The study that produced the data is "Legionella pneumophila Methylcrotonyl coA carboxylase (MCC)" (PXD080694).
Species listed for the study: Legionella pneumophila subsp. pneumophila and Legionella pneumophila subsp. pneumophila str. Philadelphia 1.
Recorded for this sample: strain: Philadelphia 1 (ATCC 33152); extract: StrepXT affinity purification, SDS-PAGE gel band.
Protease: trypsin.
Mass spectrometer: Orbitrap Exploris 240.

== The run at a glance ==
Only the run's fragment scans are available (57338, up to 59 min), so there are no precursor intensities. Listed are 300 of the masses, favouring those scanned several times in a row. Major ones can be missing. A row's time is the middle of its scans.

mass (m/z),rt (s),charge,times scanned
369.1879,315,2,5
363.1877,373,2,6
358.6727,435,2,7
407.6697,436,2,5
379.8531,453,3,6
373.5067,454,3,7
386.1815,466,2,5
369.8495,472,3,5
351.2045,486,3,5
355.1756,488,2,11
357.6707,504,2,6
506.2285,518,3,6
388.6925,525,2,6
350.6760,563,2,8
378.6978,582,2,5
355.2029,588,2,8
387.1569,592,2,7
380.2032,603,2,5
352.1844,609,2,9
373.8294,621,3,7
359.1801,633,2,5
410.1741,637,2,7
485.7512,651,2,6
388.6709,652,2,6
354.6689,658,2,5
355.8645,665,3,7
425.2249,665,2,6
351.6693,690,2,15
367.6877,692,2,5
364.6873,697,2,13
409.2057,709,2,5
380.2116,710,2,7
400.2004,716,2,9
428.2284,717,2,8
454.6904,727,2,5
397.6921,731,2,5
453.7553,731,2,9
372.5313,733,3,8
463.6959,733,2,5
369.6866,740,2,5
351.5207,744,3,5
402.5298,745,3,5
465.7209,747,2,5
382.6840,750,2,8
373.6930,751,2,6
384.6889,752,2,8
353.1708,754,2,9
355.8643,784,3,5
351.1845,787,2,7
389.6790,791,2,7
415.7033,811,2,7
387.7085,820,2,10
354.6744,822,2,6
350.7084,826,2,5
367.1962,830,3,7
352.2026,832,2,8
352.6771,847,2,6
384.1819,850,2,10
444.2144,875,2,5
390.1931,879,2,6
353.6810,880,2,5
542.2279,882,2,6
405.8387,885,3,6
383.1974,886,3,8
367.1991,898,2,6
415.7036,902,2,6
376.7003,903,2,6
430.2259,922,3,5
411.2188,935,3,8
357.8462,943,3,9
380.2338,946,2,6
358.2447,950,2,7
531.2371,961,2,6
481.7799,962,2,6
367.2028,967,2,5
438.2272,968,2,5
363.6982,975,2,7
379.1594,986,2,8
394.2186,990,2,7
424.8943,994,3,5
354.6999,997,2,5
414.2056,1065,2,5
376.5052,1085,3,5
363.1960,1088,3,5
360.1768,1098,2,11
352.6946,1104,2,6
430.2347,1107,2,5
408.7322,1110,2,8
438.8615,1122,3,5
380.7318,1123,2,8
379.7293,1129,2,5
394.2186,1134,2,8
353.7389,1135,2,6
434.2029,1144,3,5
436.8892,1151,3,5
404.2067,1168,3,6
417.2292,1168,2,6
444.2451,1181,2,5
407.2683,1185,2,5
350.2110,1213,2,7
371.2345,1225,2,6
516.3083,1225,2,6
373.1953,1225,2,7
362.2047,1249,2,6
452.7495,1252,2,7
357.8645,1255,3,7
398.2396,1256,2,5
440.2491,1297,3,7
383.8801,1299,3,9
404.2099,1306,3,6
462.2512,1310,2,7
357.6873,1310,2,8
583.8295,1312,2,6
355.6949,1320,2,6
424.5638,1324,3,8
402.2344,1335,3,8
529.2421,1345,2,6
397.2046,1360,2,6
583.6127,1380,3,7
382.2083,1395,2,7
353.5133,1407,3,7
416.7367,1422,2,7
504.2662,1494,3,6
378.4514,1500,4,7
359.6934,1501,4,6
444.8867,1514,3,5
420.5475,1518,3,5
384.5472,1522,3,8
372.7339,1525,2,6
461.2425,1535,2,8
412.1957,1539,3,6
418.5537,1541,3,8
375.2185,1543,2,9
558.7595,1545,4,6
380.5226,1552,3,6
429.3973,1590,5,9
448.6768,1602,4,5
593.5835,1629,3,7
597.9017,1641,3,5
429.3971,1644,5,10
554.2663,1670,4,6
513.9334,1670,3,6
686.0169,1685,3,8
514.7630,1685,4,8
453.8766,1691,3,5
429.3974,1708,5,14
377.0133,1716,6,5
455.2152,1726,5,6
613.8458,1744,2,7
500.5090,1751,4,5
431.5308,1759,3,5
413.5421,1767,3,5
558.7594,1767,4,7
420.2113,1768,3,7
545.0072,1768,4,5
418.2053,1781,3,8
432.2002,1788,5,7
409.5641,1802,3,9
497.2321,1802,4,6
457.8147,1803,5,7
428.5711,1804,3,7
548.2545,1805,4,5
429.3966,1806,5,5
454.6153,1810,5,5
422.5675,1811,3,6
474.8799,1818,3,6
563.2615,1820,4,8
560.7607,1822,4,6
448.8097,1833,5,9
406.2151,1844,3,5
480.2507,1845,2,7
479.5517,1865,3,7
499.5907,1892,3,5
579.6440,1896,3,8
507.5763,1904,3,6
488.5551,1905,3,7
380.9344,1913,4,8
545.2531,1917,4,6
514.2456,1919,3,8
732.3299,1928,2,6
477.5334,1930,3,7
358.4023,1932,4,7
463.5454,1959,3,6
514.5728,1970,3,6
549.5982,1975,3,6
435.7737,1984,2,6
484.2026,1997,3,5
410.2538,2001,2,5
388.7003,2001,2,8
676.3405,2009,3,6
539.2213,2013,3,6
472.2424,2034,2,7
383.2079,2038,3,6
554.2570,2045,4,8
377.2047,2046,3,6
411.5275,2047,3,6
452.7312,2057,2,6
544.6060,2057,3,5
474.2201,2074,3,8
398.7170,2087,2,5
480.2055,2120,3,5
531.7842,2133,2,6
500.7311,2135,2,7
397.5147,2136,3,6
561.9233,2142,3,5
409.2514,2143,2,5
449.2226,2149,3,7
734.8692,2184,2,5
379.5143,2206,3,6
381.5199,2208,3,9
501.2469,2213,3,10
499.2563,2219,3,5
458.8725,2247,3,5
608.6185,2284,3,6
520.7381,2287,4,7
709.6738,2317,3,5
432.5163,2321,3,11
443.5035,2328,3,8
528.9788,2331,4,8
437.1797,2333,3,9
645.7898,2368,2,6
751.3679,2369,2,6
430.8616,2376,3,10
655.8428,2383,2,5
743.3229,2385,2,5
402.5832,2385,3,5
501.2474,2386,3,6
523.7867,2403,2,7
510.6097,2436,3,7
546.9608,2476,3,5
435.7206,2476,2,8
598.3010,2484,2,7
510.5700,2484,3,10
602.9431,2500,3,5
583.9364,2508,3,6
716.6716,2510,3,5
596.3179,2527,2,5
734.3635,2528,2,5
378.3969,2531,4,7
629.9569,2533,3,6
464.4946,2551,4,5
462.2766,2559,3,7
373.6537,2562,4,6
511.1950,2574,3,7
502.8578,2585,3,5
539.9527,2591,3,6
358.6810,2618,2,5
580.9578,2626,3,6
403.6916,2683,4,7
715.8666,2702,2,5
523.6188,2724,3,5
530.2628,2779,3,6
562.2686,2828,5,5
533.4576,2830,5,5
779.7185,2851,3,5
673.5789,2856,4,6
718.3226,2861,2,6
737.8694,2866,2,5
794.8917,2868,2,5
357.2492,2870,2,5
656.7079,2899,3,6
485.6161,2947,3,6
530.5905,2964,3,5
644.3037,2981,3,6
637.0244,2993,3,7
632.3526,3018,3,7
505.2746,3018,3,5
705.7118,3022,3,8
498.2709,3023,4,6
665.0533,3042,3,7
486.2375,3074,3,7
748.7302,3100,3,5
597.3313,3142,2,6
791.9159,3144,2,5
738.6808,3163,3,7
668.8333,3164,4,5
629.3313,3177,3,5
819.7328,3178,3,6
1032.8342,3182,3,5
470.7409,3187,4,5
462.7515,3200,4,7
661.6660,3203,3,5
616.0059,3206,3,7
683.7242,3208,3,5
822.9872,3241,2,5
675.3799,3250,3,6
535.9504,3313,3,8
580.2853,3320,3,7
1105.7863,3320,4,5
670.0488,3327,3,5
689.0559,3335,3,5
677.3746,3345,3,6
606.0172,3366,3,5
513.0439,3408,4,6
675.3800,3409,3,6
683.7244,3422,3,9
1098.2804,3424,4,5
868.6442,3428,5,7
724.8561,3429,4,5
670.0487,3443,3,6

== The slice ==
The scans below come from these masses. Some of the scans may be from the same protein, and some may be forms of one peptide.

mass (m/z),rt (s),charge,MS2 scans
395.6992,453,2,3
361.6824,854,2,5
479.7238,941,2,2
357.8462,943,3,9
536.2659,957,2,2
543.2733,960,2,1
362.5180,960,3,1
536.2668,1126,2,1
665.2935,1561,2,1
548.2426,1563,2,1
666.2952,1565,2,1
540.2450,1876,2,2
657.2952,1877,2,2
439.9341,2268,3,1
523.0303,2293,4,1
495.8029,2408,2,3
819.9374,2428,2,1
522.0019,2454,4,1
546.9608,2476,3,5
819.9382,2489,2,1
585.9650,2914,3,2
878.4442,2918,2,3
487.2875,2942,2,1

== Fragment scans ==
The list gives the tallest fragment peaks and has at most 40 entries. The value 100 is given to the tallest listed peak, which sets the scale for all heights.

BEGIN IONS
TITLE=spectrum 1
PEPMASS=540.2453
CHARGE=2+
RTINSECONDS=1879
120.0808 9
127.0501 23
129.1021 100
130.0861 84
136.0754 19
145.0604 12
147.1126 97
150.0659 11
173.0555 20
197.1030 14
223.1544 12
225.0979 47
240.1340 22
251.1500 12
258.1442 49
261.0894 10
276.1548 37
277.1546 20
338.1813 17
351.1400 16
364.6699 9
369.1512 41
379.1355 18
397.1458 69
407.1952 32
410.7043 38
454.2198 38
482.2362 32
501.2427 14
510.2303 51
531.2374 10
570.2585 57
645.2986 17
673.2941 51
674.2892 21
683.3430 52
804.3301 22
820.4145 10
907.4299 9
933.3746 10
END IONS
Possible peptides:
#1 GDSHIYMEK, 99%
Source protein: Biotin carboxylase (lpg2664, Q5ZS55)
What each peak is: y1-H2O 129.1021; y1-NH3 130.0861; immonium Y 136.0754; a2 145.0604; y1 147.1126; b2 173.0555; int. SH-CO 197.1030; int. HI-CO 223.1544; int. SH 225.0979; int. HI 251.1500; y2-H2O 258.1442; int. ME 261.0894; y2 276.1548; int. IY 277.1546; int. SHI 338.1813; a4 369.1512; b4-H2O 379.1355; b4 397.1458; y3 407.1952; y6^2+ 410.7043; y7^2+ 454.2198; a5 482.2362; int. SHIY 501.2427; b5 510.2303; p-H2O^2+ 531.2374; y4 570.2585; a6 645.2986; b6 673.2941; y5 683.3430; b7 804.3301; y7 907.4299; b8 933.3746

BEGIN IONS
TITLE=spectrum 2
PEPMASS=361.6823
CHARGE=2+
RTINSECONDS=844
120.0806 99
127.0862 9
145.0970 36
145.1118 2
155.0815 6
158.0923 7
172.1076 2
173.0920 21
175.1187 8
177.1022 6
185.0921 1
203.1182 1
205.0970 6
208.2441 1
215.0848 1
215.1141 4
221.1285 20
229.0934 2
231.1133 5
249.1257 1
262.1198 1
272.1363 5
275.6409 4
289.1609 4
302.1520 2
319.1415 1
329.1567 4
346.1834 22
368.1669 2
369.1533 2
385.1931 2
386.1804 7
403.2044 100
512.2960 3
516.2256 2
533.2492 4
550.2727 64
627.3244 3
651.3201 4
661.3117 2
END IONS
Possible peptides:
#1 ATFGGGGR, 99%
Source protein: Biotin carboxylase (lpg2664, Q5ZS55)
What each peak is: immonium F 120.0806; a2 145.0970; b2-H2O 155.0815; y1-NH3 158.0923; b2 173.0920; y1 175.1187; int. FG-CO 177.1022; int. FG 205.0970; y2-NH3 215.1141; int. GGGG 229.0934; int. FGG 262.1198; y3-NH3 272.1363; y6^2+ 275.6409; y3 289.1609; b3-H2O 302.1520; int. FGGG 319.1415; y4-NH3 329.1567; y4 346.1834; y5-NH3 386.1804; y5 403.2044; y6-NH3 533.2492; y6 550.2727; y7 651.3201

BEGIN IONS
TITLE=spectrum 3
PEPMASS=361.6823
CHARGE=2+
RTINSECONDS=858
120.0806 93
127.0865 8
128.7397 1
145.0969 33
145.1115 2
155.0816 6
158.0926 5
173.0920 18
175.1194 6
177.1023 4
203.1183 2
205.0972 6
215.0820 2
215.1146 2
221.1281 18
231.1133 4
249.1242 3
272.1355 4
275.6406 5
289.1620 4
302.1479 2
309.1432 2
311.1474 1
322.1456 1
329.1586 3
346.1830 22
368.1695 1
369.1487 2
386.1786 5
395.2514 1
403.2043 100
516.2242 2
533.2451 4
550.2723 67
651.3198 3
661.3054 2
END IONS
Same precursor as scan 2 and at about the same time. Shared peaks include that scan's b2, y1, y3, y4, y5, y6, y6^2+ and y7.
Possible peptides:
#1 ATFGGGGR, 99%
Source protein: Biotin carboxylase (lpg2664, Q5ZS55)
What each peak is: immonium F 120.0806; a2 145.0969; b2-H2O 155.0816; y1-NH3 158.0926; b2 173.0920; y1 175.1194; int. FG-CO 177.1023; int. FG 205.0972; y2-NH3 215.1146; int. TF-CO 221.1281; int. TF-H2O 231.1133; int. TF 249.1242; y3-NH3 272.1355; y6^2+ 275.6406; y3 289.1620; b3-H2O 302.1479; y4-NH3 329.1586; y4 346.1830; y5-NH3 386.1786; y5 403.2043; y6-NH3 533.2451; y6 550.2723; y7 651.3198

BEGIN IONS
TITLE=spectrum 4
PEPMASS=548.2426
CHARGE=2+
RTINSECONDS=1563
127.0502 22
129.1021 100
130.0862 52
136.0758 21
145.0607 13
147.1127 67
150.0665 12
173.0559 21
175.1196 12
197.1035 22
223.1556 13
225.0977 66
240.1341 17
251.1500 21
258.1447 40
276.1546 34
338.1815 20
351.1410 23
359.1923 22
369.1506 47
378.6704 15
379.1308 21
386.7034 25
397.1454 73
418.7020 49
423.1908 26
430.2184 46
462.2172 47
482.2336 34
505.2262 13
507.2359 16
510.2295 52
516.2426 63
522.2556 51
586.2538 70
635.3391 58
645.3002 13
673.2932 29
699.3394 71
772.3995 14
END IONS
Against scan 1, this peptide measures about 15.99 Da heavier. Recurring here: that scan's b2, b4, b5, b6, y1 and y2. Moved by the same mass, divided by the ion's charge: that scan's y3 to 423.1908, y4 to 586.2538, y5 to 699.3394, y6^2+ to 418.7020, y7^2+ to 462.2172.
Possible peptides:
#1 GDSHIYM[Oxidation]EK, 99%
Source protein: Biotin carboxylase (lpg2664, Q5ZS55)
What each peak is: y1-H2O 129.1021; y1-NH3 130.0862; immonium Y 136.0758; a2 145.0607; y1 147.1127; b2 173.0559; int. SH-CO 197.1035; int. HI-CO 223.1556; int. SH 225.0977; int. HI 251.1500; y2-H2O 258.1447; y2 276.1546; int. SHI 338.1815; y3-CH4SO 359.1923; a4 369.1506; y6-CH4SO^2+ 386.7034; b4 397.1454; y6^2+ 418.7020; y3 423.1908; y7-CH4SO^2+ 430.2184; y7^2+ 462.2172; a5 482.2336; b5 510.2295; p-CH4SO^2+ 516.2426; y4-CH4SO 522.2556; y4 586.2538; y5-CH4SO 635.3391; a6 645.3002; b6 673.2932; y5 699.3394; y6-CH4SO 772.3995

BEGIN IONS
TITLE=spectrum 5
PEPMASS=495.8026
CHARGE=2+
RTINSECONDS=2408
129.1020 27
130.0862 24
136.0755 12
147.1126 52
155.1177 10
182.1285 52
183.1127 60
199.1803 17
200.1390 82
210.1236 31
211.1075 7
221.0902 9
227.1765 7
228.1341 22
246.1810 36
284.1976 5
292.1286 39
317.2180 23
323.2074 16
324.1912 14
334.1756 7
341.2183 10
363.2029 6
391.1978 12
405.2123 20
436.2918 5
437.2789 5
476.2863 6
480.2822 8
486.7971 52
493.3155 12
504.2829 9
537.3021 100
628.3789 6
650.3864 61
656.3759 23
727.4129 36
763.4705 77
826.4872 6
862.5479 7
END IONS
Possible peptides:
#1 QVLLGYAVK, 99%
Source protein: Biotin carboxylase (lpg2664, Q5ZS55)
What each peak is: y1-H2O 129.1020; y1-NH3 130.0862; immonium Y 136.0755; y1 147.1126; int. LL-CO 199.1803; a2 200.1390; b2-H2O 210.1236; b2-NH3 211.1075; int. GY 221.0902; int. LL 227.1765; b2 228.1341; y2 246.1810; int. LLG 284.1976; int. GYA 292.1286; y3 317.2180; b3-H2O 323.2074; b3-NH3 324.1912; int. LGY 334.1756; b3 341.2183; int. GYAV 391.1978; int. LGYA 405.2123; b4-H2O 436.2918; b4-NH3 437.2789; y4 480.2822; p-H2O^2+ 486.7971; b5-H2O 493.3155; y5 537.3021; y6 650.3864; b6-H2O 656.3759; b7-H2O 727.4129; y7 763.4705; b8-H2O 826.4872

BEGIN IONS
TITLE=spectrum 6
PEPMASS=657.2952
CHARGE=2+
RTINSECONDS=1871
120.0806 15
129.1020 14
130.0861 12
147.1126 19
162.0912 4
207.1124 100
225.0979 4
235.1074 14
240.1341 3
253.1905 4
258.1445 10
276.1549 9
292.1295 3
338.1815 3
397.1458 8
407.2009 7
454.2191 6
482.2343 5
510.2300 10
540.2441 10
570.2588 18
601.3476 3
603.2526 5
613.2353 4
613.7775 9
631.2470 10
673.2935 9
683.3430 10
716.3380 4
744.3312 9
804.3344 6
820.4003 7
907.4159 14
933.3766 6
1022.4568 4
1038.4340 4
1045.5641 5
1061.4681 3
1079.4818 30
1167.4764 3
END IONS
Against scan 1, this peptide measures about 234.10 Da heavier. Recurring here: that scan's y1, y2, y4, y5 and y7^2+. Shifted by that mass: that scan's b4 to 631.2470 (b6 here), b5 to 744.3312 (b7 here), b7 to 1038.4340 (b9 here), b8 to 1167.4764 (b10 here).
Possible peptides:
#1 SFGDSHIYMEK, 99%
Source protein: Biotin carboxylase (lpg2664, Q5ZS55)
What each peak is: immonium F 120.0806; y1-H2O 129.1020; y1-NH3 130.0861; y1 147.1126; a2 207.1124; int. SH 225.0979; b2 235.1074; y2-H2O 258.1445; y2 276.1549; b3 292.1295; int. SHI 338.1815; int. GDSH 397.1458; y7^2+ 454.2191; y9^2+ 540.2441; y4 570.2588; a6 603.2526; b6-H2O 613.2353; y10^2+ 613.7775; b6 631.2470; y5 683.3430; a7 716.3380; b7 744.3312; y6 820.4003; y8 1022.4568; b9 1038.4340; y9-H2O 1061.4681; y9 1079.4818; b10 1167.4764

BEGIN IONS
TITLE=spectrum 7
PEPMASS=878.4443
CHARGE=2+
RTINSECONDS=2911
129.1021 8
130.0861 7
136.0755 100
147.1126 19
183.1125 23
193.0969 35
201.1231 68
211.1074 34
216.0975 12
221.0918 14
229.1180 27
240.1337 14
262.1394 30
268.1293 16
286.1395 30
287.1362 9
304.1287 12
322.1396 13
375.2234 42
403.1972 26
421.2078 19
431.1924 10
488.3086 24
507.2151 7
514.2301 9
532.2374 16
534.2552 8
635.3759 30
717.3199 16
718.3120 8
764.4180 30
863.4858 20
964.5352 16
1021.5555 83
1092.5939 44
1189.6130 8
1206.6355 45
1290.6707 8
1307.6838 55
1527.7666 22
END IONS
Possible peptides:
#1 EVGYTNAGTVEFILDK, 99%
Source protein: Biotin carboxylase (lpg2664, Q5ZS55)
What each peak is: y1-H2O 129.1021; y1-NH3 130.0861; immonium Y 136.0755; y1 147.1126; int. GY-CO 193.0969; a2 201.1231; b2-H2O 211.1074; int. TN 216.0975; int. GY 221.0918; b2 229.1180; y2 262.1394; b3-H2O 268.1293; b3 286.1395; int. TNA 287.1362; int. GYT-H2O 304.1287; int. GYT 322.1396; y3 375.2234; int. VGYT 421.2078; b4-H2O 431.1924; y4 488.3086; b5-H2O 532.2374; y5 635.3759; b7-H2O 717.3199; y6 764.4180; y7 863.4858; y8 964.5352; y9 1021.5555; y10 1092.5939; y11-NH3 1189.6130; y11 1206.6355; y12 1307.6838; y14 1527.7666

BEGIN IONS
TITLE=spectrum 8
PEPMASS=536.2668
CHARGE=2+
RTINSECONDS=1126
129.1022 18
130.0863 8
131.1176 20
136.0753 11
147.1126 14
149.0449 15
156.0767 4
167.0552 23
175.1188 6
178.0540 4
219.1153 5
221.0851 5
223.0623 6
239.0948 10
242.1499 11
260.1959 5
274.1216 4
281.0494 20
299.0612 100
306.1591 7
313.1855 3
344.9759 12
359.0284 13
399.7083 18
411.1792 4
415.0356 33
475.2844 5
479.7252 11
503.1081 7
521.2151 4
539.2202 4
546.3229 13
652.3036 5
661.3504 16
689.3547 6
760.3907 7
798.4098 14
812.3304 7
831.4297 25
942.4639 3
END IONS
Possible peptides:
#1 LC[Carbamidomethyl]HDASQIK, 99%
Source protein: Biotin carboxylase (lpg2664, Q5ZS55)
What each peak is: y1-H2O 129.1022; y1-NH3 130.0863; y1 147.1126; y2 260.1959; b2 274.1216; y7^2+ 399.7083; b3 411.1792; y4 475.2844; y8^2+ 479.7252; y5 546.3229; y6 661.3504; y7 798.4098; b7 812.3304

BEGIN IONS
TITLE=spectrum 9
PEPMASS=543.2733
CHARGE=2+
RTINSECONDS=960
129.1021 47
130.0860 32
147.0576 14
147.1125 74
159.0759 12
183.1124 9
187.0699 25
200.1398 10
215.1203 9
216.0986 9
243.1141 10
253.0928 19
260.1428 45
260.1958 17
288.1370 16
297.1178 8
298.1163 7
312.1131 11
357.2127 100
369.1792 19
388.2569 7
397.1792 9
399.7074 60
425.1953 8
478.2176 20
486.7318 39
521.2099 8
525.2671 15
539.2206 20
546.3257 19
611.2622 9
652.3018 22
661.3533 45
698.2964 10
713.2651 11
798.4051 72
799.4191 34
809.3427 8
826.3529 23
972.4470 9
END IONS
Compared with scan 8, this peptide measures about 14.01 Da heavier. Shared peaks include scan 8's y1, y2, y5, y6, y7 and y7^2+. Moved by the same mass, divided by the ion's charge: that scan's b2 to 288.1370, b3 to 425.1953, b7 to 826.3529, y8^2+ to 486.7318.
Possible peptides:
#1 LC[Propionamide]HDASQIK, 90%
Source protein: Biotin carboxylase (lpg2664, Q5ZS55)
What each peak is: y1-H2O 129.1021; y1-NH3 130.0860; y1 147.1125; int. AS 159.0759; int. DA 187.0699; int. SQ 216.0986; int. HD 253.0928; a2 260.1428; y2 260.1958; b2 288.1370; int. C[Propionamide]H 312.1131; y3 388.2569; y7^2+ 399.7074; b3 425.1953; y8-NH3^2+ 478.2176; y8^2+ 486.7318; y5 546.3257; b5 611.2622; y6 661.3533; b6 698.2964; y7 798.4051; b7 826.3529; y8 972.4470

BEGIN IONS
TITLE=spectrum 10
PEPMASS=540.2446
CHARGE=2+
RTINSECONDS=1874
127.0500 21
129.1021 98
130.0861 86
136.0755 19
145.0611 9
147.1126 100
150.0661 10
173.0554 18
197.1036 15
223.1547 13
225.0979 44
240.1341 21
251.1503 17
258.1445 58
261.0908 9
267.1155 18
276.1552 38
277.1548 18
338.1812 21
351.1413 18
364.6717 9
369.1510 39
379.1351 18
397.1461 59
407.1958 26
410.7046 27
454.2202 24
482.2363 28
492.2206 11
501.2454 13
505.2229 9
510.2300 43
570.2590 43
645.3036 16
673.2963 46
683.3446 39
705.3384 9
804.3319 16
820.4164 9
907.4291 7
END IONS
Same precursor as scan 1 and at about the same time. The peaks in common include scan 1's y1, y2, y3, y4, y5, y6^2+, y7 and y7^2+.
Possible peptides:
#1 GDSHIYMEK, 99%
Source protein: Biotin carboxylase (lpg2664, Q5ZS55)
What each peak is: y1-H2O 129.1021; y1-NH3 130.0861; immonium Y 136.0755; a2 145.0611; y1 147.1126; b2 173.0554; int. SH-CO 197.1036; int. HI-CO 223.1547; int. SH 225.0979; int. HI 251.1503; y2-H2O 258.1445; int. ME 261.0908; y2 276.1552; int. IY 277.1548; int. SHI 338.1812; a4 369.1510; b4-H2O 379.1351; b4 397.1461; y3 407.1958; y6^2+ 410.7046; y7^2+ 454.2202; a5 482.2363; b5-H2O 492.2206; int. SHIY 501.2454; b5 510.2300; y4 570.2590; b6 673.2963; y5 683.3446; b7 804.3319; y7 907.4291

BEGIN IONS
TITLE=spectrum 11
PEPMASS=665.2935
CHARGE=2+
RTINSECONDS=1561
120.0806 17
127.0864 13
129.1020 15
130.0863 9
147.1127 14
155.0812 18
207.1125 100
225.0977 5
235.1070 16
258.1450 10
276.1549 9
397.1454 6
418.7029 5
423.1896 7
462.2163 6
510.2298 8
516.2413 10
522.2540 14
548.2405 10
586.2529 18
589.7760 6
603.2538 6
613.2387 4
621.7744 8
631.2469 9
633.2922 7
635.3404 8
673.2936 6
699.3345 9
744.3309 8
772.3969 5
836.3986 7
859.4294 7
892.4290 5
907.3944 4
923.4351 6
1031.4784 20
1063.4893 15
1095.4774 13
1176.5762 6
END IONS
Relative to scan 6, the neutral mass is about 16.00 Da heavier. Shared peaks include scan 6's b2, b6, b7, y1 and y2. Moved by the same mass, divided by the ion's charge: that scan's y4 to 586.2529, y5 to 699.3345, y6 to 836.3986, y7^2+ to 462.2163, y9 to 1095.4774.
Possible peptides:
#1 SFGDSHIYM[Oxidation]EK, 99%
Source protein: Biotin carboxylase (lpg2664, Q5ZS55)
What each peak is: immonium F 120.0806; y1-H2O 129.1020; y1-NH3 130.0863; y1 147.1127; a2 207.1125; int. SH 225.0977; b2 235.1070; y2-H2O 258.1450; y2 276.1549; int. GDSH 397.1454; y6^2+ 418.7029; y3 423.1896; y7^2+ 462.2163; y9-CH4SO^2+ 516.2413; y4-CH4SO 522.2540; y9^2+ 548.2405; y4 586.2529; y10-CH4SO^2+ 589.7760; a6 603.2538; b6-H2O 613.2387; y10^2+ 621.7744; b6 631.2469; p-CH4SO^2+ 633.2922; y5-CH4SO 635.3404; y5 699.3345; b7 744.3309; y6-CH4SO 772.3969; y6 836.3986; y7-CH4SO 859.4294; b8 907.3944; y7 923.4351; y9-CH4SO 1031.4784; y9 1095.4774

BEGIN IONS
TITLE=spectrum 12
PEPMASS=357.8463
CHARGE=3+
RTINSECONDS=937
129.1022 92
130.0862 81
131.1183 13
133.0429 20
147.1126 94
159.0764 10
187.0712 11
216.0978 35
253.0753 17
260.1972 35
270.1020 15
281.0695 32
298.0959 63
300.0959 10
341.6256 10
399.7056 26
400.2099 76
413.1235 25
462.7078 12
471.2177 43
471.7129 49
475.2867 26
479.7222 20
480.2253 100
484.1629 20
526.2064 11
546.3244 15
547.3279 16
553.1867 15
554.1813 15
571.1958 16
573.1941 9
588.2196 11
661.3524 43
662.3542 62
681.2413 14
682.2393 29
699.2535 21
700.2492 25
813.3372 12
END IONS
The same neutral mass as scan 8, in a different charge state, but 3 min earlier. Recurring here: scan 8's y1, y2, y4, y5, y6, y7^2+ and y8^2+.
Possible peptides:
#1 LC[Carbamidomethyl]HDASQIK, 99%
Source protein: Biotin carboxylase (lpg2664, Q5ZS55)
What each peak is: y1-H2O 129.1022; y1-NH3 130.0862; immonium C(cam) 133.0429; y1 147.1126; y2 260.1972; y7^2+ 399.7056; int. C[Carbamidomethyl]HD 413.1235; y4 475.2867; y8^2+ 479.7222; int. C[Carbamidomethyl]HDA 484.1629; b4 526.2064; y5 546.3244; y6 661.3524

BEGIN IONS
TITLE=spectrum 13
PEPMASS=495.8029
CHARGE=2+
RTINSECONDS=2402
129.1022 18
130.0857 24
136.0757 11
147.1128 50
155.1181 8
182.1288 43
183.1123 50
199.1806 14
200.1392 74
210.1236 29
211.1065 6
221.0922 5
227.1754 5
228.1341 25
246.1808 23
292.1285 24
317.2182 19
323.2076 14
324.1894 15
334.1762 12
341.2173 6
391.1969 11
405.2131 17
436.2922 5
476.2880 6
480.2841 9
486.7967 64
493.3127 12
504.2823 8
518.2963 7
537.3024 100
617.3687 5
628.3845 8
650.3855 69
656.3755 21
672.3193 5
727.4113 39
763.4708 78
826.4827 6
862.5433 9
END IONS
The same precursor as scan 5 and at about the same time. Shared peaks include that scan's b3, y1, y2, y3, y4, y5, y6 and y7.
Possible peptides:
#1 QVLLGYAVK, 99%
Source protein: Biotin carboxylase (lpg2664, Q5ZS55)
What each peak is: y1-H2O 129.1022; y1-NH3 130.0857; immonium Y 136.0757; y1 147.1128; int. LL-CO 199.1806; a2 200.1392; b2-H2O 210.1236; b2-NH3 211.1065; int. GY 221.0922; int. LL 227.1754; b2 228.1341; y2 246.1808; int. GYA 292.1285; y3 317.2182; b3-H2O 323.2076; b3-NH3 324.1894; int. LGY 334.1762; b3 341.2173; int. GYAV 391.1969; int. LGYA 405.2131; b4-H2O 436.2922; y4 480.2841; p-H2O^2+ 486.7967; b5-H2O 493.3127; y5 537.3024; y6 650.3855; b6-H2O 656.3755; b7-H2O 727.4113; y7 763.4708; b8-H2O 826.4827; y8 862.5433

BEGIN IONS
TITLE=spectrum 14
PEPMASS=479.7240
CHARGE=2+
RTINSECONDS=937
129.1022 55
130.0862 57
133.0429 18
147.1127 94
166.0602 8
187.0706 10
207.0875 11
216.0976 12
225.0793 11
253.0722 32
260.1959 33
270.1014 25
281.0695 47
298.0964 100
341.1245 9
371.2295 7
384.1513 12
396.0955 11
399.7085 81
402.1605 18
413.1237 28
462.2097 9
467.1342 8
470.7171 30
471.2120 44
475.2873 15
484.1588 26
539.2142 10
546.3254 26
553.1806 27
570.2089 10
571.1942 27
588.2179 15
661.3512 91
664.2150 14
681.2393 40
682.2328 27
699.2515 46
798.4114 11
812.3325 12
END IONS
Against scan 12, this peptide measures about 113.08 Da lighter. Shared peaks include that scan's y1, y2, y4, y5, y6 and y7^2+. Moved by the same mass: scan 12's b4 to 413.1237 (b3 here).
Possible peptides:
#1 C[Carbamidomethyl]HDASQIK, 99%
Source protein: Biotin carboxylase (lpg2664, Q5ZS55)
What each peak is: y1-H2O 129.1022; y1-NH3 130.0862; a1 133.0429; y1 147.1127; int. DA 187.0706; int. SQ 216.0976; y2 260.1959; a2 270.1014; b2 298.0964; b6-H2O^2+ 341.1245; y3-NH3 371.2295; y7^2+ 399.7085; int. DASQ 402.1605; b3 413.1237; p-H2O^2+ 470.7171; p-NH3^2+ 471.2120; y4 475.2873; b4 484.1588; y5 546.3254; b5-H2O 553.1806; b5 571.1942; y6 661.3512; b6-H2O 681.2393; b6 699.2515; y7 798.4114; b7 812.3325

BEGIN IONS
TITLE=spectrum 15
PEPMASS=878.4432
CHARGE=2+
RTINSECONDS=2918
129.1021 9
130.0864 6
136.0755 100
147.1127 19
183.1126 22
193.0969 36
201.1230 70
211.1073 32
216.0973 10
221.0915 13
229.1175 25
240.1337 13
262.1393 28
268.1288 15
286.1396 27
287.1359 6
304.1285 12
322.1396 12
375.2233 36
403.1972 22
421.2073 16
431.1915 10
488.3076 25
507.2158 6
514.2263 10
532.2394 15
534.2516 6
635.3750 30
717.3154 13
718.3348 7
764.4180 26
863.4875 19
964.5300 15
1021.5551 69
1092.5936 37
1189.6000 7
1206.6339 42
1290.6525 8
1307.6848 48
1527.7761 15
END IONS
The same precursor as scan 7 and at about the same time. Shared peaks include that scan's y6, y7, y8, y9, y10, y11, y12 and y14.
Possible peptides:
#1 EVGYTNAGTVEFILDK, 99%
Source protein: Biotin carboxylase (lpg2664, Q5ZS55)
What each peak is: y1-H2O 129.1021; y1-NH3 130.0864; immonium Y 136.0755; y1 147.1127; int. GY-CO 193.0969; a2 201.1230; b2-H2O 211.1073; int. TN 216.0973; int. GY 221.0915; b2 229.1175; y2 262.1393; b3-H2O 268.1288; b3 286.1396; int. TNA 287.1359; int. GYT-H2O 304.1285; int. GYT 322.1396; y3 375.2233; int. VGYT 421.2073; b4-H2O 431.1915; y4 488.3076; b5-H2O 532.2394; y5 635.3750; b7-H2O 717.3154; y6 764.4180; y7 863.4875; y8 964.5300; y9 1021.5551; y10 1092.5936; y11-NH3 1189.6000; y11 1206.6339; y12-NH3 1290.6525; y12 1307.6848; y14 1527.7761

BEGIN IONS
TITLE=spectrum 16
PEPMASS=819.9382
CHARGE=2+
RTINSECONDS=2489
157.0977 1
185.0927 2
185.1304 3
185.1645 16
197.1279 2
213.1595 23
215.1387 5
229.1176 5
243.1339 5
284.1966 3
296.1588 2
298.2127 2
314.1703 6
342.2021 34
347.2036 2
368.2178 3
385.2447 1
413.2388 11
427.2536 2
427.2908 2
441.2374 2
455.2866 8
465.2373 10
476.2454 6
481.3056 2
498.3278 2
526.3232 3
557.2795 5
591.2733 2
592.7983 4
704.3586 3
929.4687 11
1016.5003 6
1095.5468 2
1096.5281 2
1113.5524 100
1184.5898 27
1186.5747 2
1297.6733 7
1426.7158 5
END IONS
Possible peptides:
#1 LVEIAPSPQLDEATR, 99%
Source protein: Biotin carboxylase (lpg2664, Q5ZS55)
What each peak is: int. PS-CO 157.0977; int. PS 185.0927; int. IA 185.1304; a2 185.1645; b2 213.1595; int. EI-CO 215.1387; int. VE 229.1176; int. EI 243.1339; int. EIA-H2O 296.1588; int. EIA 314.1703; b3 342.2021; y3 347.2036; int. VEIA 413.2388; a4 427.2908; b4 455.2866; y8^2+ 465.2373; y4 476.2454; a5 498.3278; b5 526.3232; y10^2+ 557.2795; y5 591.2733; y11^2+ 592.7983; y6 704.3586; y8 929.4687; y9 1016.5003; y10-H2O 1095.5468; y10-NH3 1096.5281; y10 1113.5524; y11 1184.5898; y12 1297.6733; y13 1426.7158

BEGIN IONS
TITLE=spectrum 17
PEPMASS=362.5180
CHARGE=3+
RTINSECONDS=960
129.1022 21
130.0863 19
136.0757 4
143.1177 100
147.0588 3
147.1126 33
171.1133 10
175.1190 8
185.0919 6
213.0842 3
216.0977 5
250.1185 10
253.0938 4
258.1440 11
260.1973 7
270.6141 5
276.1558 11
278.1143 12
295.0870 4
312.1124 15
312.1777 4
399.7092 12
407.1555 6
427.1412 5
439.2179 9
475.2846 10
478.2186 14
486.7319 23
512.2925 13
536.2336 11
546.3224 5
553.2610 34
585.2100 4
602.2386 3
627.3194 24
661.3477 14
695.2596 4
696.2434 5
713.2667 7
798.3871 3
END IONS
Same neutral mass as scan 9, in a different charge state and at about the same time. Shared peaks include scan 9's y1, y2, y5, y6, y7^2+ and y8^2+.
Possible peptides:
#1 LC[Propionamide]HDASQIK, 90%
Source protein: Biotin carboxylase (lpg2664, Q5ZS55)
What each peak is: y1-H2O 129.1022; y1-NH3 130.0863; y1 147.1126; y2 260.1973; b4^2+ 270.6141; y7^2+ 399.7092; int. C[Propionamide]HD 427.1412; y4 475.2846; y8-NH3^2+ 478.2186; y8^2+ 486.7319; y5 546.3224; y6 661.3477

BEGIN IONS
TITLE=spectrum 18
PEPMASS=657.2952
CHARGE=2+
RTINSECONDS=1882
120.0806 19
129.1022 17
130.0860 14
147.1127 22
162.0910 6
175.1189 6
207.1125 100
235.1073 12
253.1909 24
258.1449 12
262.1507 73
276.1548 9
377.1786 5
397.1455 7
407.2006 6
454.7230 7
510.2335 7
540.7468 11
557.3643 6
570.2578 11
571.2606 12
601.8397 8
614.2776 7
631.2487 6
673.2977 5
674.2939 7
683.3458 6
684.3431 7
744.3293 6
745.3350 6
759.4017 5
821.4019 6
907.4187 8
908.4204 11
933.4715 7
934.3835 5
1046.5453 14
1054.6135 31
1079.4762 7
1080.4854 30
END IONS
Same precursor as scan 6 and at about the same time. Recurring here: scan 6's b2, b6, b7, y1, y2, y4, y5 and y9.
Possible peptides:
#1 SFGDSHIYMEK, 99%
Source protein: Biotin carboxylase (lpg2664, Q5ZS55)
What each peak is: immonium F 120.0806; y1-H2O 129.1022; y1-NH3 130.0860; y1 147.1127; a2 207.1125; b2 235.1073; y2-H2O 258.1449; y2 276.1548; int. GDSH 397.1455; y3 407.2006; y4 570.2578; b6 631.2487; y5 683.3458; b7 744.3293; y7 907.4187; y9 1079.4762

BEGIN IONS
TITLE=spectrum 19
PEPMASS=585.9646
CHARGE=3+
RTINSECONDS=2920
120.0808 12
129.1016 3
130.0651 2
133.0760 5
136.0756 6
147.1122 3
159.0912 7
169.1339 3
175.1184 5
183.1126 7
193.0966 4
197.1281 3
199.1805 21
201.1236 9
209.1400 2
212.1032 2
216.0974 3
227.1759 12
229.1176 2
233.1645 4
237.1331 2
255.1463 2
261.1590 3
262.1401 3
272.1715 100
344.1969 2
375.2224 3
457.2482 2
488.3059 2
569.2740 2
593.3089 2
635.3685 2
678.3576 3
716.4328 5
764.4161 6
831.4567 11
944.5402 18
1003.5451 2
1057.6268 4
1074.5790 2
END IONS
Same neutral mass as scan 15, in a different charge state and at about the same time. Recurring here: that scan's b2, y1, y2, y3, y4, y5 and y6.
Possible peptides:
#1 EVGYTNAGTVEFILDK, 90%
Source protein: Biotin carboxylase (lpg2664, Q5ZS55)
What each peak is: immonium F 120.0808; y1-H2O 129.1016; immonium Y 136.0756; y1 147.1122; a2 201.1236; b2 229.1176; y2 262.1401; y3 375.2224; y4 488.3059; y5 635.3685; y6 764.4161; y9-H2O 1003.5451; y10-H2O 1074.5790

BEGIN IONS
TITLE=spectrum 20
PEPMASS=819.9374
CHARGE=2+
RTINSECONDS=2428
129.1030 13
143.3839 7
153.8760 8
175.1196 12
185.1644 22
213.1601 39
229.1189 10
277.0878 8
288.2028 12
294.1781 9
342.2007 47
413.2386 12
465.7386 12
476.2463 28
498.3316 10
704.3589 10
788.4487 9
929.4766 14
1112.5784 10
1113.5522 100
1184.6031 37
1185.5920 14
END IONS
Same precursor as scan 16. Recurring here: scan 16's b2, b3, y4, y6, y8, y10 and y11.
Possible peptides:
#1 LVEIAPSPQLDEATR, 99%
Source protein: Biotin carboxylase (lpg2664, Q5ZS55)
What each peak is: y1 175.1196; a2 185.1644; b2 213.1601; int. VE 229.1189; b3 342.2007; int. VEIA 413.2386; y4 476.2463; y6 704.3589; y8 929.4766; y10 1113.5522; y11 1184.6031

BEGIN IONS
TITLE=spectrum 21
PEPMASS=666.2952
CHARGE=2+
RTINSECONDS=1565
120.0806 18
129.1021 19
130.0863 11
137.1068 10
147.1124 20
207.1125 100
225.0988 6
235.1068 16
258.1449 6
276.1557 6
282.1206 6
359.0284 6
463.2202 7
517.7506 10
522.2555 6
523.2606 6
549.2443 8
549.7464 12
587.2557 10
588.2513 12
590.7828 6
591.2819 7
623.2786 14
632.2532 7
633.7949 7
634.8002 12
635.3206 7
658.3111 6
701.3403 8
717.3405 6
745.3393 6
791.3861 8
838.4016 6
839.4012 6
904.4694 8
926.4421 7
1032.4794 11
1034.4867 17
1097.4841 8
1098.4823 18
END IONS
Possible peptides:
#1 SFGDSHIYM[Oxidation]EK with an M+2 precursor, 55%
Source protein: Biotin carboxylase (lpg2664, Q5ZS55), if the peptide is right
What each peak is: immonium F 120.0806; y1-H2O 129.1021; y1-NH3 130.0863; y1 147.1124; a2 207.1125; b2 235.1068; y2-H2O 258.1449; y2 276.1557; y4-CH4SO 522.2555; y4-CH4SO isotope 523.2606

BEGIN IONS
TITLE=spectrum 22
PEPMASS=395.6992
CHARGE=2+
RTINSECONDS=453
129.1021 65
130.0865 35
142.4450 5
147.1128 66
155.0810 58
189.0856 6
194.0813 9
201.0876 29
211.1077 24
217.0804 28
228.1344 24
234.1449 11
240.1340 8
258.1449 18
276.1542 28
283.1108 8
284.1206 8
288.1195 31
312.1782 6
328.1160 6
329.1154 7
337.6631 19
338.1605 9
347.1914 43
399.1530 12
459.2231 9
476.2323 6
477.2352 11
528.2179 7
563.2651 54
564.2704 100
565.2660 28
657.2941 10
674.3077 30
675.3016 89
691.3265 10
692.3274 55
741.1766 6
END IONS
Possible peptides:
#1 VQSEAEK, 99%
Source protein: Biotin carboxylase (lpg2664, Q5ZS55)
What each peak is: y1-H2O 129.1021; y1-NH3 130.0865; y1 147.1128; b2-NH3 211.1077; b2 228.1344; y2-H2O 258.1449; y2 276.1542; int. SEA 288.1195; y3 347.1914; y4 476.2323; y5 563.2651; y6-NH3 674.3077; y6 691.3265

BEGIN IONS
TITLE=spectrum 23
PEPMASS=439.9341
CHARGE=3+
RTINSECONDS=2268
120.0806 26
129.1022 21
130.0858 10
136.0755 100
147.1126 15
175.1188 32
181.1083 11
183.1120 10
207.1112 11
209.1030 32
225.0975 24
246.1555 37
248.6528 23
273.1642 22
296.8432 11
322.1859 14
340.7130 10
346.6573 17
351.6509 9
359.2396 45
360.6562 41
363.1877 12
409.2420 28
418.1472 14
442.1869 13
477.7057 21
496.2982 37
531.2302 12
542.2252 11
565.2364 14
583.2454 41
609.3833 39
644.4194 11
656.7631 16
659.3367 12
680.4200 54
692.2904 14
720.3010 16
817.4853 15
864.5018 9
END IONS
Possible peptides:
#1 QVLLGYAVK[Carbamidomethyl]AAK, 35%
Source protein: Biotin carboxylase (lpg2664, Q5ZS55), if the peptide is right
What each peak is: y1-H2O 129.1022; y1-NH3 130.0858; immonium Y 136.0755; y1 147.1126; y6 644.4194; y8 864.5018

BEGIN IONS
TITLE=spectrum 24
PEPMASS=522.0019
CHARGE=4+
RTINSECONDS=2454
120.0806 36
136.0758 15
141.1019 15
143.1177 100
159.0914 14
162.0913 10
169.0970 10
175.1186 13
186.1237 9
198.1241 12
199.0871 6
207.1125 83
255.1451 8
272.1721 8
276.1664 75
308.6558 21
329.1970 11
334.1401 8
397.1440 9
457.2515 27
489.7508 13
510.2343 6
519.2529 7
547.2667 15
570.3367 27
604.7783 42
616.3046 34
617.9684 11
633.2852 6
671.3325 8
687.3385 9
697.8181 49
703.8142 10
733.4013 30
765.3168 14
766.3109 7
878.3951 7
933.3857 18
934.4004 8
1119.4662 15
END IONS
Possible peptides:
#1 SFGDSHIYMEK[Carbamidomethyl]YIANPR, 25%
#2 SFGDSHIYME[Carbamidomethyl]KYIANPR, 5%
These differ only in where the modification sits.
Source protein: Biotin carboxylase (lpg2664, Q5ZS55), if the peptide is right
What each peak is (top candidate): immonium F 120.0806; immonium Y 136.0758; y1 175.1186; a2 207.1125; y2-NH3 255.1451; y2 272.1721; int. GDSH 397.1440; y4 457.2515; y5 570.3367; y10^2+ 671.3325; y6 733.4013

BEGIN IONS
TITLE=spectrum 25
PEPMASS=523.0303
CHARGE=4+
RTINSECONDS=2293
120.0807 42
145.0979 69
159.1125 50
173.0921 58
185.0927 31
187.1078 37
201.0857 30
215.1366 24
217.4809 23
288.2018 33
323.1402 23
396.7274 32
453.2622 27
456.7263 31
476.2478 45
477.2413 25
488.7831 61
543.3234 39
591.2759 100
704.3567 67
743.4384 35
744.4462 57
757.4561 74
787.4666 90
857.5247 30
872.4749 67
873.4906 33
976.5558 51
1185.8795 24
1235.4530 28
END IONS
Possible peptides:
#1 H[Carbamidomethyl]QKLVEIAPSPQLDEATR, 25%
#2 [Carbamidomethyl]-HQKLVEIAPSPQLDEATR, 5%
These differ only in where the modification sits.
Source protein: Biotin carboxylase (lpg2664, Q5ZS55), if the peptide is right
What each peak is (top candidate): b2 323.1402; b6^2+ 396.7274; b7^2+ 453.2622; y8-NH3^2+ 456.7263; y4 476.2478; b8^2+ 488.7831; y5 591.2759; y6 704.3567; b8 976.5558

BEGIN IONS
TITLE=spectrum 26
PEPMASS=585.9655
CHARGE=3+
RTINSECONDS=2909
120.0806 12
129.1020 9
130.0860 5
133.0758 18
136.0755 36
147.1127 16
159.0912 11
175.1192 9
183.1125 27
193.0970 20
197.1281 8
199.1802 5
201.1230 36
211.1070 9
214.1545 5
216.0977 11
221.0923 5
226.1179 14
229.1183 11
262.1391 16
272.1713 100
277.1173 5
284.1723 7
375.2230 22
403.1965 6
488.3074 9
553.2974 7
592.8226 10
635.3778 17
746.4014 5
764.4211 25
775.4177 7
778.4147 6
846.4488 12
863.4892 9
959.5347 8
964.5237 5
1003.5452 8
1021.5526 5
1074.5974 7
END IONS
The same neutral mass as scan 7, in a different charge state and at about the same time. Recurring here: that scan's y2, y3, y4, y5, y6, y7, y8 and y9.
Possible peptides:
#1 EVGYTNAGTVEFILDK, 99%
Source protein: Biotin carboxylase (lpg2664, Q5ZS55)
What each peak is: immonium F 120.0806; y1-H2O 129.1020; y1-NH3 130.0860; immonium Y 136.0755; y1 147.1127; int. GY-CO 193.0970; a2 201.1230; b2-H2O 211.1070; int. TN 216.0977; int. GY 221.0923; b2 229.1183; y2 262.1391; int. EF 277.1173; y3 375.2230; y4 488.3074; y5 635.3778; y6-H2O 746.4014; y6 764.4211; y7-NH3 846.4488; y7 863.4892; y8 964.5237; y9-H2O 1003.5452; y9 1021.5526; y10-H2O 1074.5974

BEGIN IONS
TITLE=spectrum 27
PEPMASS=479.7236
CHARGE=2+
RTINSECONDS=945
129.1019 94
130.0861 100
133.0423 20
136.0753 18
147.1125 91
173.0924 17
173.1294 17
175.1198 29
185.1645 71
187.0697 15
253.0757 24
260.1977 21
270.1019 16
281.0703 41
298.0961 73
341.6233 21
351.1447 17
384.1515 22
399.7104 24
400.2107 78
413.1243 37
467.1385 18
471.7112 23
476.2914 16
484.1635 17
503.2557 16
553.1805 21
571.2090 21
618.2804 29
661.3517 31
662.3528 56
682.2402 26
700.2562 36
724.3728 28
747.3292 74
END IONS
The same precursor as scan 14 and at about the same time. Shared peaks include scan 14's b2, b3, b4, y1, y2, y6 and y7^2+.
Possible peptides:
#1 C[Carbamidomethyl]HDASQIK, 99%
Source protein: Biotin carboxylase (lpg2664, Q5ZS55)
What each peak is: y1-H2O 129.1019; y1-NH3 130.0861; a1 133.0423; y1 147.1125; y2 260.1977; a2 270.1019; b2 298.0961; y7^2+ 399.7104; b3 413.1243; b4 484.1635; b5-H2O 553.1805; y6 661.3517

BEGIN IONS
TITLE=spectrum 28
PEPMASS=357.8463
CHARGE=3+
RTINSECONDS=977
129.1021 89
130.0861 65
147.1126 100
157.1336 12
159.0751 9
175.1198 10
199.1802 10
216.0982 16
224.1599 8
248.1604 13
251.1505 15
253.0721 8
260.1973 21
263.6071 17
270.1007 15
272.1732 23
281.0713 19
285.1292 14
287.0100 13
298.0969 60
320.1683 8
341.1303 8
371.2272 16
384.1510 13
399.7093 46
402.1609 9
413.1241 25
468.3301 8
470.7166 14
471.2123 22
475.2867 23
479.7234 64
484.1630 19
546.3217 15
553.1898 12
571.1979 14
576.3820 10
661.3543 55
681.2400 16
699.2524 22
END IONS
The same precursor as scan 12. The peaks in common include scan 12's y1, y2, y4, y5, y6, y7^2+ and y8^2+.
Possible peptides:
#1 LC[Carbamidomethyl]HDASQIK, 99%
Source protein: Biotin carboxylase (lpg2664, Q5ZS55)
What each peak is: y1-H2O 129.1021; y1-NH3 130.0861; y1 147.1126; int. AS 159.0751; int. SQ 216.0982; y2 260.1973; b4^2+ 263.6071; int. C[Carbamidomethyl]H-CO 270.1007; int. C[Carbamidomethyl]H 298.0969; y3-NH3 371.2272; y7^2+ 399.7093; int. DASQ 402.1609; int. C[Carbamidomethyl]HD 413.1241; y8-H2O^2+ 470.7166; y8-NH3^2+ 471.2123; y4 475.2867; y8^2+ 479.7234; int. C[Carbamidomethyl]HDA 484.1630; y5 546.3217; y6 661.3543

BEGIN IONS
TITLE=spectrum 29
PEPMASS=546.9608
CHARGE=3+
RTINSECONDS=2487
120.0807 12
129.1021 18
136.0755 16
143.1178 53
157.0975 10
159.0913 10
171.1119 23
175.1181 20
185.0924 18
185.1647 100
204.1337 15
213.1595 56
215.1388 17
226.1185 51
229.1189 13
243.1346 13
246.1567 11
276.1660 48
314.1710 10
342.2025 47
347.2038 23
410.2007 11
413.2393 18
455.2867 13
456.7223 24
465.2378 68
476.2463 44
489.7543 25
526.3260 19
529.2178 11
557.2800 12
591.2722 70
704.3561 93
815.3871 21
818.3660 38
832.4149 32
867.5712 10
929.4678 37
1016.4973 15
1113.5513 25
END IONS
Same neutral mass as scan 20, at another charge. Recurring here: that scan's b2, b3, y1, y4, y6, y8 and y10.
Possible peptides:
#1 LVEIAPSPQLDEATR, 99%
Source protein: Biotin carboxylase (lpg2664, Q5ZS55)
What each peak is: int. PS-CO 157.0975; y1 175.1181; int. PS 185.0924; a2 185.1647; b2 213.1595; int. EI-CO 215.1388; int. PQ 226.1185; int. VE 229.1189; int. EI 243.1346; y2 276.1660; int. EIA 314.1710; b3 342.2025; y3 347.2038; int. PSPQ 410.2007; int. VEIA 413.2393; b4 455.2867; y8-NH3^2+ 456.7223; y8^2+ 465.2378; y4 476.2463; b5 526.3260; y10^2+ 557.2800; y5 591.2722; y6 704.3561; y7-NH3 815.3871; y7 832.4149; y8 929.4678; y9 1016.4973; y10 1113.5513

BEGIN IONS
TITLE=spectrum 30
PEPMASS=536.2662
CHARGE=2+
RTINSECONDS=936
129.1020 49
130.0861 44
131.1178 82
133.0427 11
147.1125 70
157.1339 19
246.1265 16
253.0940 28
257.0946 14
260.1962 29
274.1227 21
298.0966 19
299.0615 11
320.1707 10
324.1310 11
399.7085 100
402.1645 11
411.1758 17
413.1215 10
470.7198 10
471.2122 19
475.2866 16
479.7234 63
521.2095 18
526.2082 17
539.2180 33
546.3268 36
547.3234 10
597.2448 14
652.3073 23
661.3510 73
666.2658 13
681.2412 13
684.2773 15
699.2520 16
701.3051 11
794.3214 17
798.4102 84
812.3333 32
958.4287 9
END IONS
The same neutral mass as scan 12, at another charge and at about the same time. Recurring here: that scan's b4, y1, y2, y4, y5, y6, y7^2+ and y8^2+.
Possible peptides:
#1 LC[Carbamidomethyl]HDASQIK, 99%
Source protein: Biotin carboxylase (lpg2664, Q5ZS55)
What each peak is: y1-H2O 129.1020; y1-NH3 130.0861; immonium C(cam) 133.0427; y1 147.1125; a2 246.1265; int. HD 253.0940; y2 260.1962; b2 274.1227; int. C[Carbamidomethyl]H 298.0966; int. HDA 324.1310; y7^2+ 399.7085; int. DASQ 402.1645; b3 411.1758; int. C[Carbamidomethyl]HD 413.1215; y8-H2O^2+ 470.7198; y8-NH3^2+ 471.2122; y4 475.2866; y8^2+ 479.7234; b4 526.2082; y5 546.3268; b5 597.2448; y6 661.3510; b6-H2O 666.2658; b6 684.2773; b7-H2O 794.3214; y7 798.4102; b7 812.3333

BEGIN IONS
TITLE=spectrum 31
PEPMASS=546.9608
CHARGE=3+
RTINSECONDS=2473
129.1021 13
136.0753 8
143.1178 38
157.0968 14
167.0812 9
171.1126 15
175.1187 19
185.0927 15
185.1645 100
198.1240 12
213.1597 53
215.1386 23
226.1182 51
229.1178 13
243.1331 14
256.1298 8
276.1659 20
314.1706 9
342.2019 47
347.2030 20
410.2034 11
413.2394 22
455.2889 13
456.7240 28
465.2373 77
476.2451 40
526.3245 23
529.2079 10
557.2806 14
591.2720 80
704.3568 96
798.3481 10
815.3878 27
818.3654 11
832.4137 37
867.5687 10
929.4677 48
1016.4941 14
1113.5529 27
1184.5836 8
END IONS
The same precursor as scan 29 and at about the same time. Recurring here: that scan's y5, y6, y7, y8, y8^2+, y9, y10 and y10^2+.
Possible peptides:
#1 LVEIAPSPQLDEATR, 99%
Source protein: Biotin carboxylase (lpg2664, Q5ZS55)
What each peak is: int. PS-CO 157.0968; int. PS-H2O 167.0812; y1 175.1187; int. PS 185.0927; a2 185.1645; int. PQ-CO 198.1240; b2 213.1597; int. EI-CO 215.1386; int. PQ 226.1182; int. VE 229.1178; int. EI 243.1331; int. APS 256.1298; y2 276.1659; int. EIA 314.1706; b3 342.2019; y3 347.2030; int. PSPQ 410.2034; int. VEIA 413.2394; b4 455.2889; y8-NH3^2+ 456.7240; y8^2+ 465.2373; y4 476.2451; b5 526.3245; y10^2+ 557.2806; y5 591.2720; y6 704.3568; y7-NH3 815.3878; y7 832.4137; y8 929.4677; y9 1016.4941; y10 1113.5529; y11 1184.5836

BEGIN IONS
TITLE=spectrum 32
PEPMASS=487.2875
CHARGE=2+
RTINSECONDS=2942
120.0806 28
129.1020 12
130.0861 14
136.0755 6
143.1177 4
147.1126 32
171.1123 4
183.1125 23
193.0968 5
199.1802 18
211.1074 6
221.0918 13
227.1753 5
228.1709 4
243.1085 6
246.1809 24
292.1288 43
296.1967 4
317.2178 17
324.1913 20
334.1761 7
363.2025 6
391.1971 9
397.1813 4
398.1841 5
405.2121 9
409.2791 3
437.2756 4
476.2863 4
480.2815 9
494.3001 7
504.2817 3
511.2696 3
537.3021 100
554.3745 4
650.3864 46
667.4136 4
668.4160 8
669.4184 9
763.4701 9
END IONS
Compared with scan 5, this peptide measures about 17.03 Da lighter. Shared peaks include scan 5's y1, y2, y3, y4, y5, y6 and y7. Moved by the same mass: that scan's b2 to 211.1074, b3 to 324.1913.
Possible peptides:
#1 [Gln->pyro-Glu]-QVLLGYAVK, 99%
Source protein: Biotin carboxylase (lpg2664, Q5ZS55)
What each peak is: y1-H2O 129.1020; y1-NH3 130.0861; immonium Y 136.0755; int. LG-CO 143.1177; y1 147.1126; int. LG 171.1123; a2 183.1125; b2-H2O 193.0968; int. LL-CO 199.1802; b2 211.1074; int. GY 221.0918; int. LL 227.1753; y2-H2O 228.1709; y2 246.1809; int. GYA 292.1288; a3 296.1967; y3 317.2178; b3 324.1913; int. LGY 334.1761; int. GYAV 391.1971; int. LGYA 405.2121; a4 409.2791; b4 437.2756; b5-H2O 476.2863; y4 480.2815; b5 494.3001; y5 537.3021; y6 650.3864; y7 763.4701

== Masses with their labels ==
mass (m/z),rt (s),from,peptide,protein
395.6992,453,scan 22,VQSEAEK,Biotin carboxylase (Q5ZS55)
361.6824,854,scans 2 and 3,ATFGGGGR,Biotin carboxylase (Q5ZS55)
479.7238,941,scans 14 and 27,C[Carbamidomethyl]HDASQIK,Biotin carboxylase (Q5ZS55)
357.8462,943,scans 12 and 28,LC[Carbamidomethyl]HDASQIK,Biotin carboxylase (Q5ZS55)
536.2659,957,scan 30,LC[Carbamidomethyl]HDASQIK,Biotin carboxylase (Q5ZS55)
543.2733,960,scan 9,LC[Propionamide]HDASQIK,Biotin carboxylase (Q5ZS55)
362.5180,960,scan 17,LC[Propionamide]HDASQIK,Biotin carboxylase (Q5ZS55)
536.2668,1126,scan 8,LC[Carbamidomethyl]HDASQIK,Biotin carboxylase (Q5ZS55)
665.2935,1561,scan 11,SFGDSHIYM[Oxidation]EK,Biotin carboxylase (Q5ZS55)
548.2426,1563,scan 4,GDSHIYM[Oxidation]EK,Biotin carboxylase (Q5ZS55)
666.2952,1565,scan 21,SFGDSHIYM[Oxidation]EK with an M+2 precursor (uncertain),"Biotin carboxylase (Q5ZS55), if the peptide is right"
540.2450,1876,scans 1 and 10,GDSHIYMEK,Biotin carboxylase (Q5ZS55)
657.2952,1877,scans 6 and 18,SFGDSHIYMEK,Biotin carboxylase (Q5ZS55)
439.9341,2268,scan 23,QVLLGYAVK[Carbamidomethyl]AAK (only a guess),"Biotin carboxylase (Q5ZS55), if the peptide is right"
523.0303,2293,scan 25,H[Carbamidomethyl]QKLVEIAPSPQLDEATR (only a guess),"Biotin carboxylase (Q5ZS55), if the peptide is right"
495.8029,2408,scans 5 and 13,QVLLGYAVK,Biotin carboxylase (Q5ZS55)
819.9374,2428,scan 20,LVEIAPSPQLDEATR,Biotin carboxylase (Q5ZS55)
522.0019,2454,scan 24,SFGDSHIYMEK[Carbamidomethyl]YIANPR (only a guess),"Biotin carboxylase (Q5ZS55), if the peptide is right"
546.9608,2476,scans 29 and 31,LVEIAPSPQLDEATR,Biotin carboxylase (Q5ZS55)
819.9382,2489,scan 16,LVEIAPSPQLDEATR,Biotin carboxylase (Q5ZS55)
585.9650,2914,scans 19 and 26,EVGYTNAGTVEFILDK,Biotin carboxylase (Q5ZS55)
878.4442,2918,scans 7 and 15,EVGYTNAGTVEFILDK,Biotin carboxylase (Q5ZS55)
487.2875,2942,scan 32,[Gln->pyro-Glu]-QVLLGYAVK,Biotin carboxylase (Q5ZS55)

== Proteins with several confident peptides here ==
- Scans 1, 2, 3, 4, 5, 6, 7, 8, 9, 10, 11, 12, 13, 14, 15, 16, 17, 18, 19, 20, 22, 26, 27, 28, 29, 30, 31 and 32: 9 peptides of Biotin carboxylase (lpg2664, Q5ZS55). These scans cover residues 158-165, 169-177, 183-200, 237-260 and 264-279 of its 471 residues. Scans 21, 23, 24 and 25 may belong here too.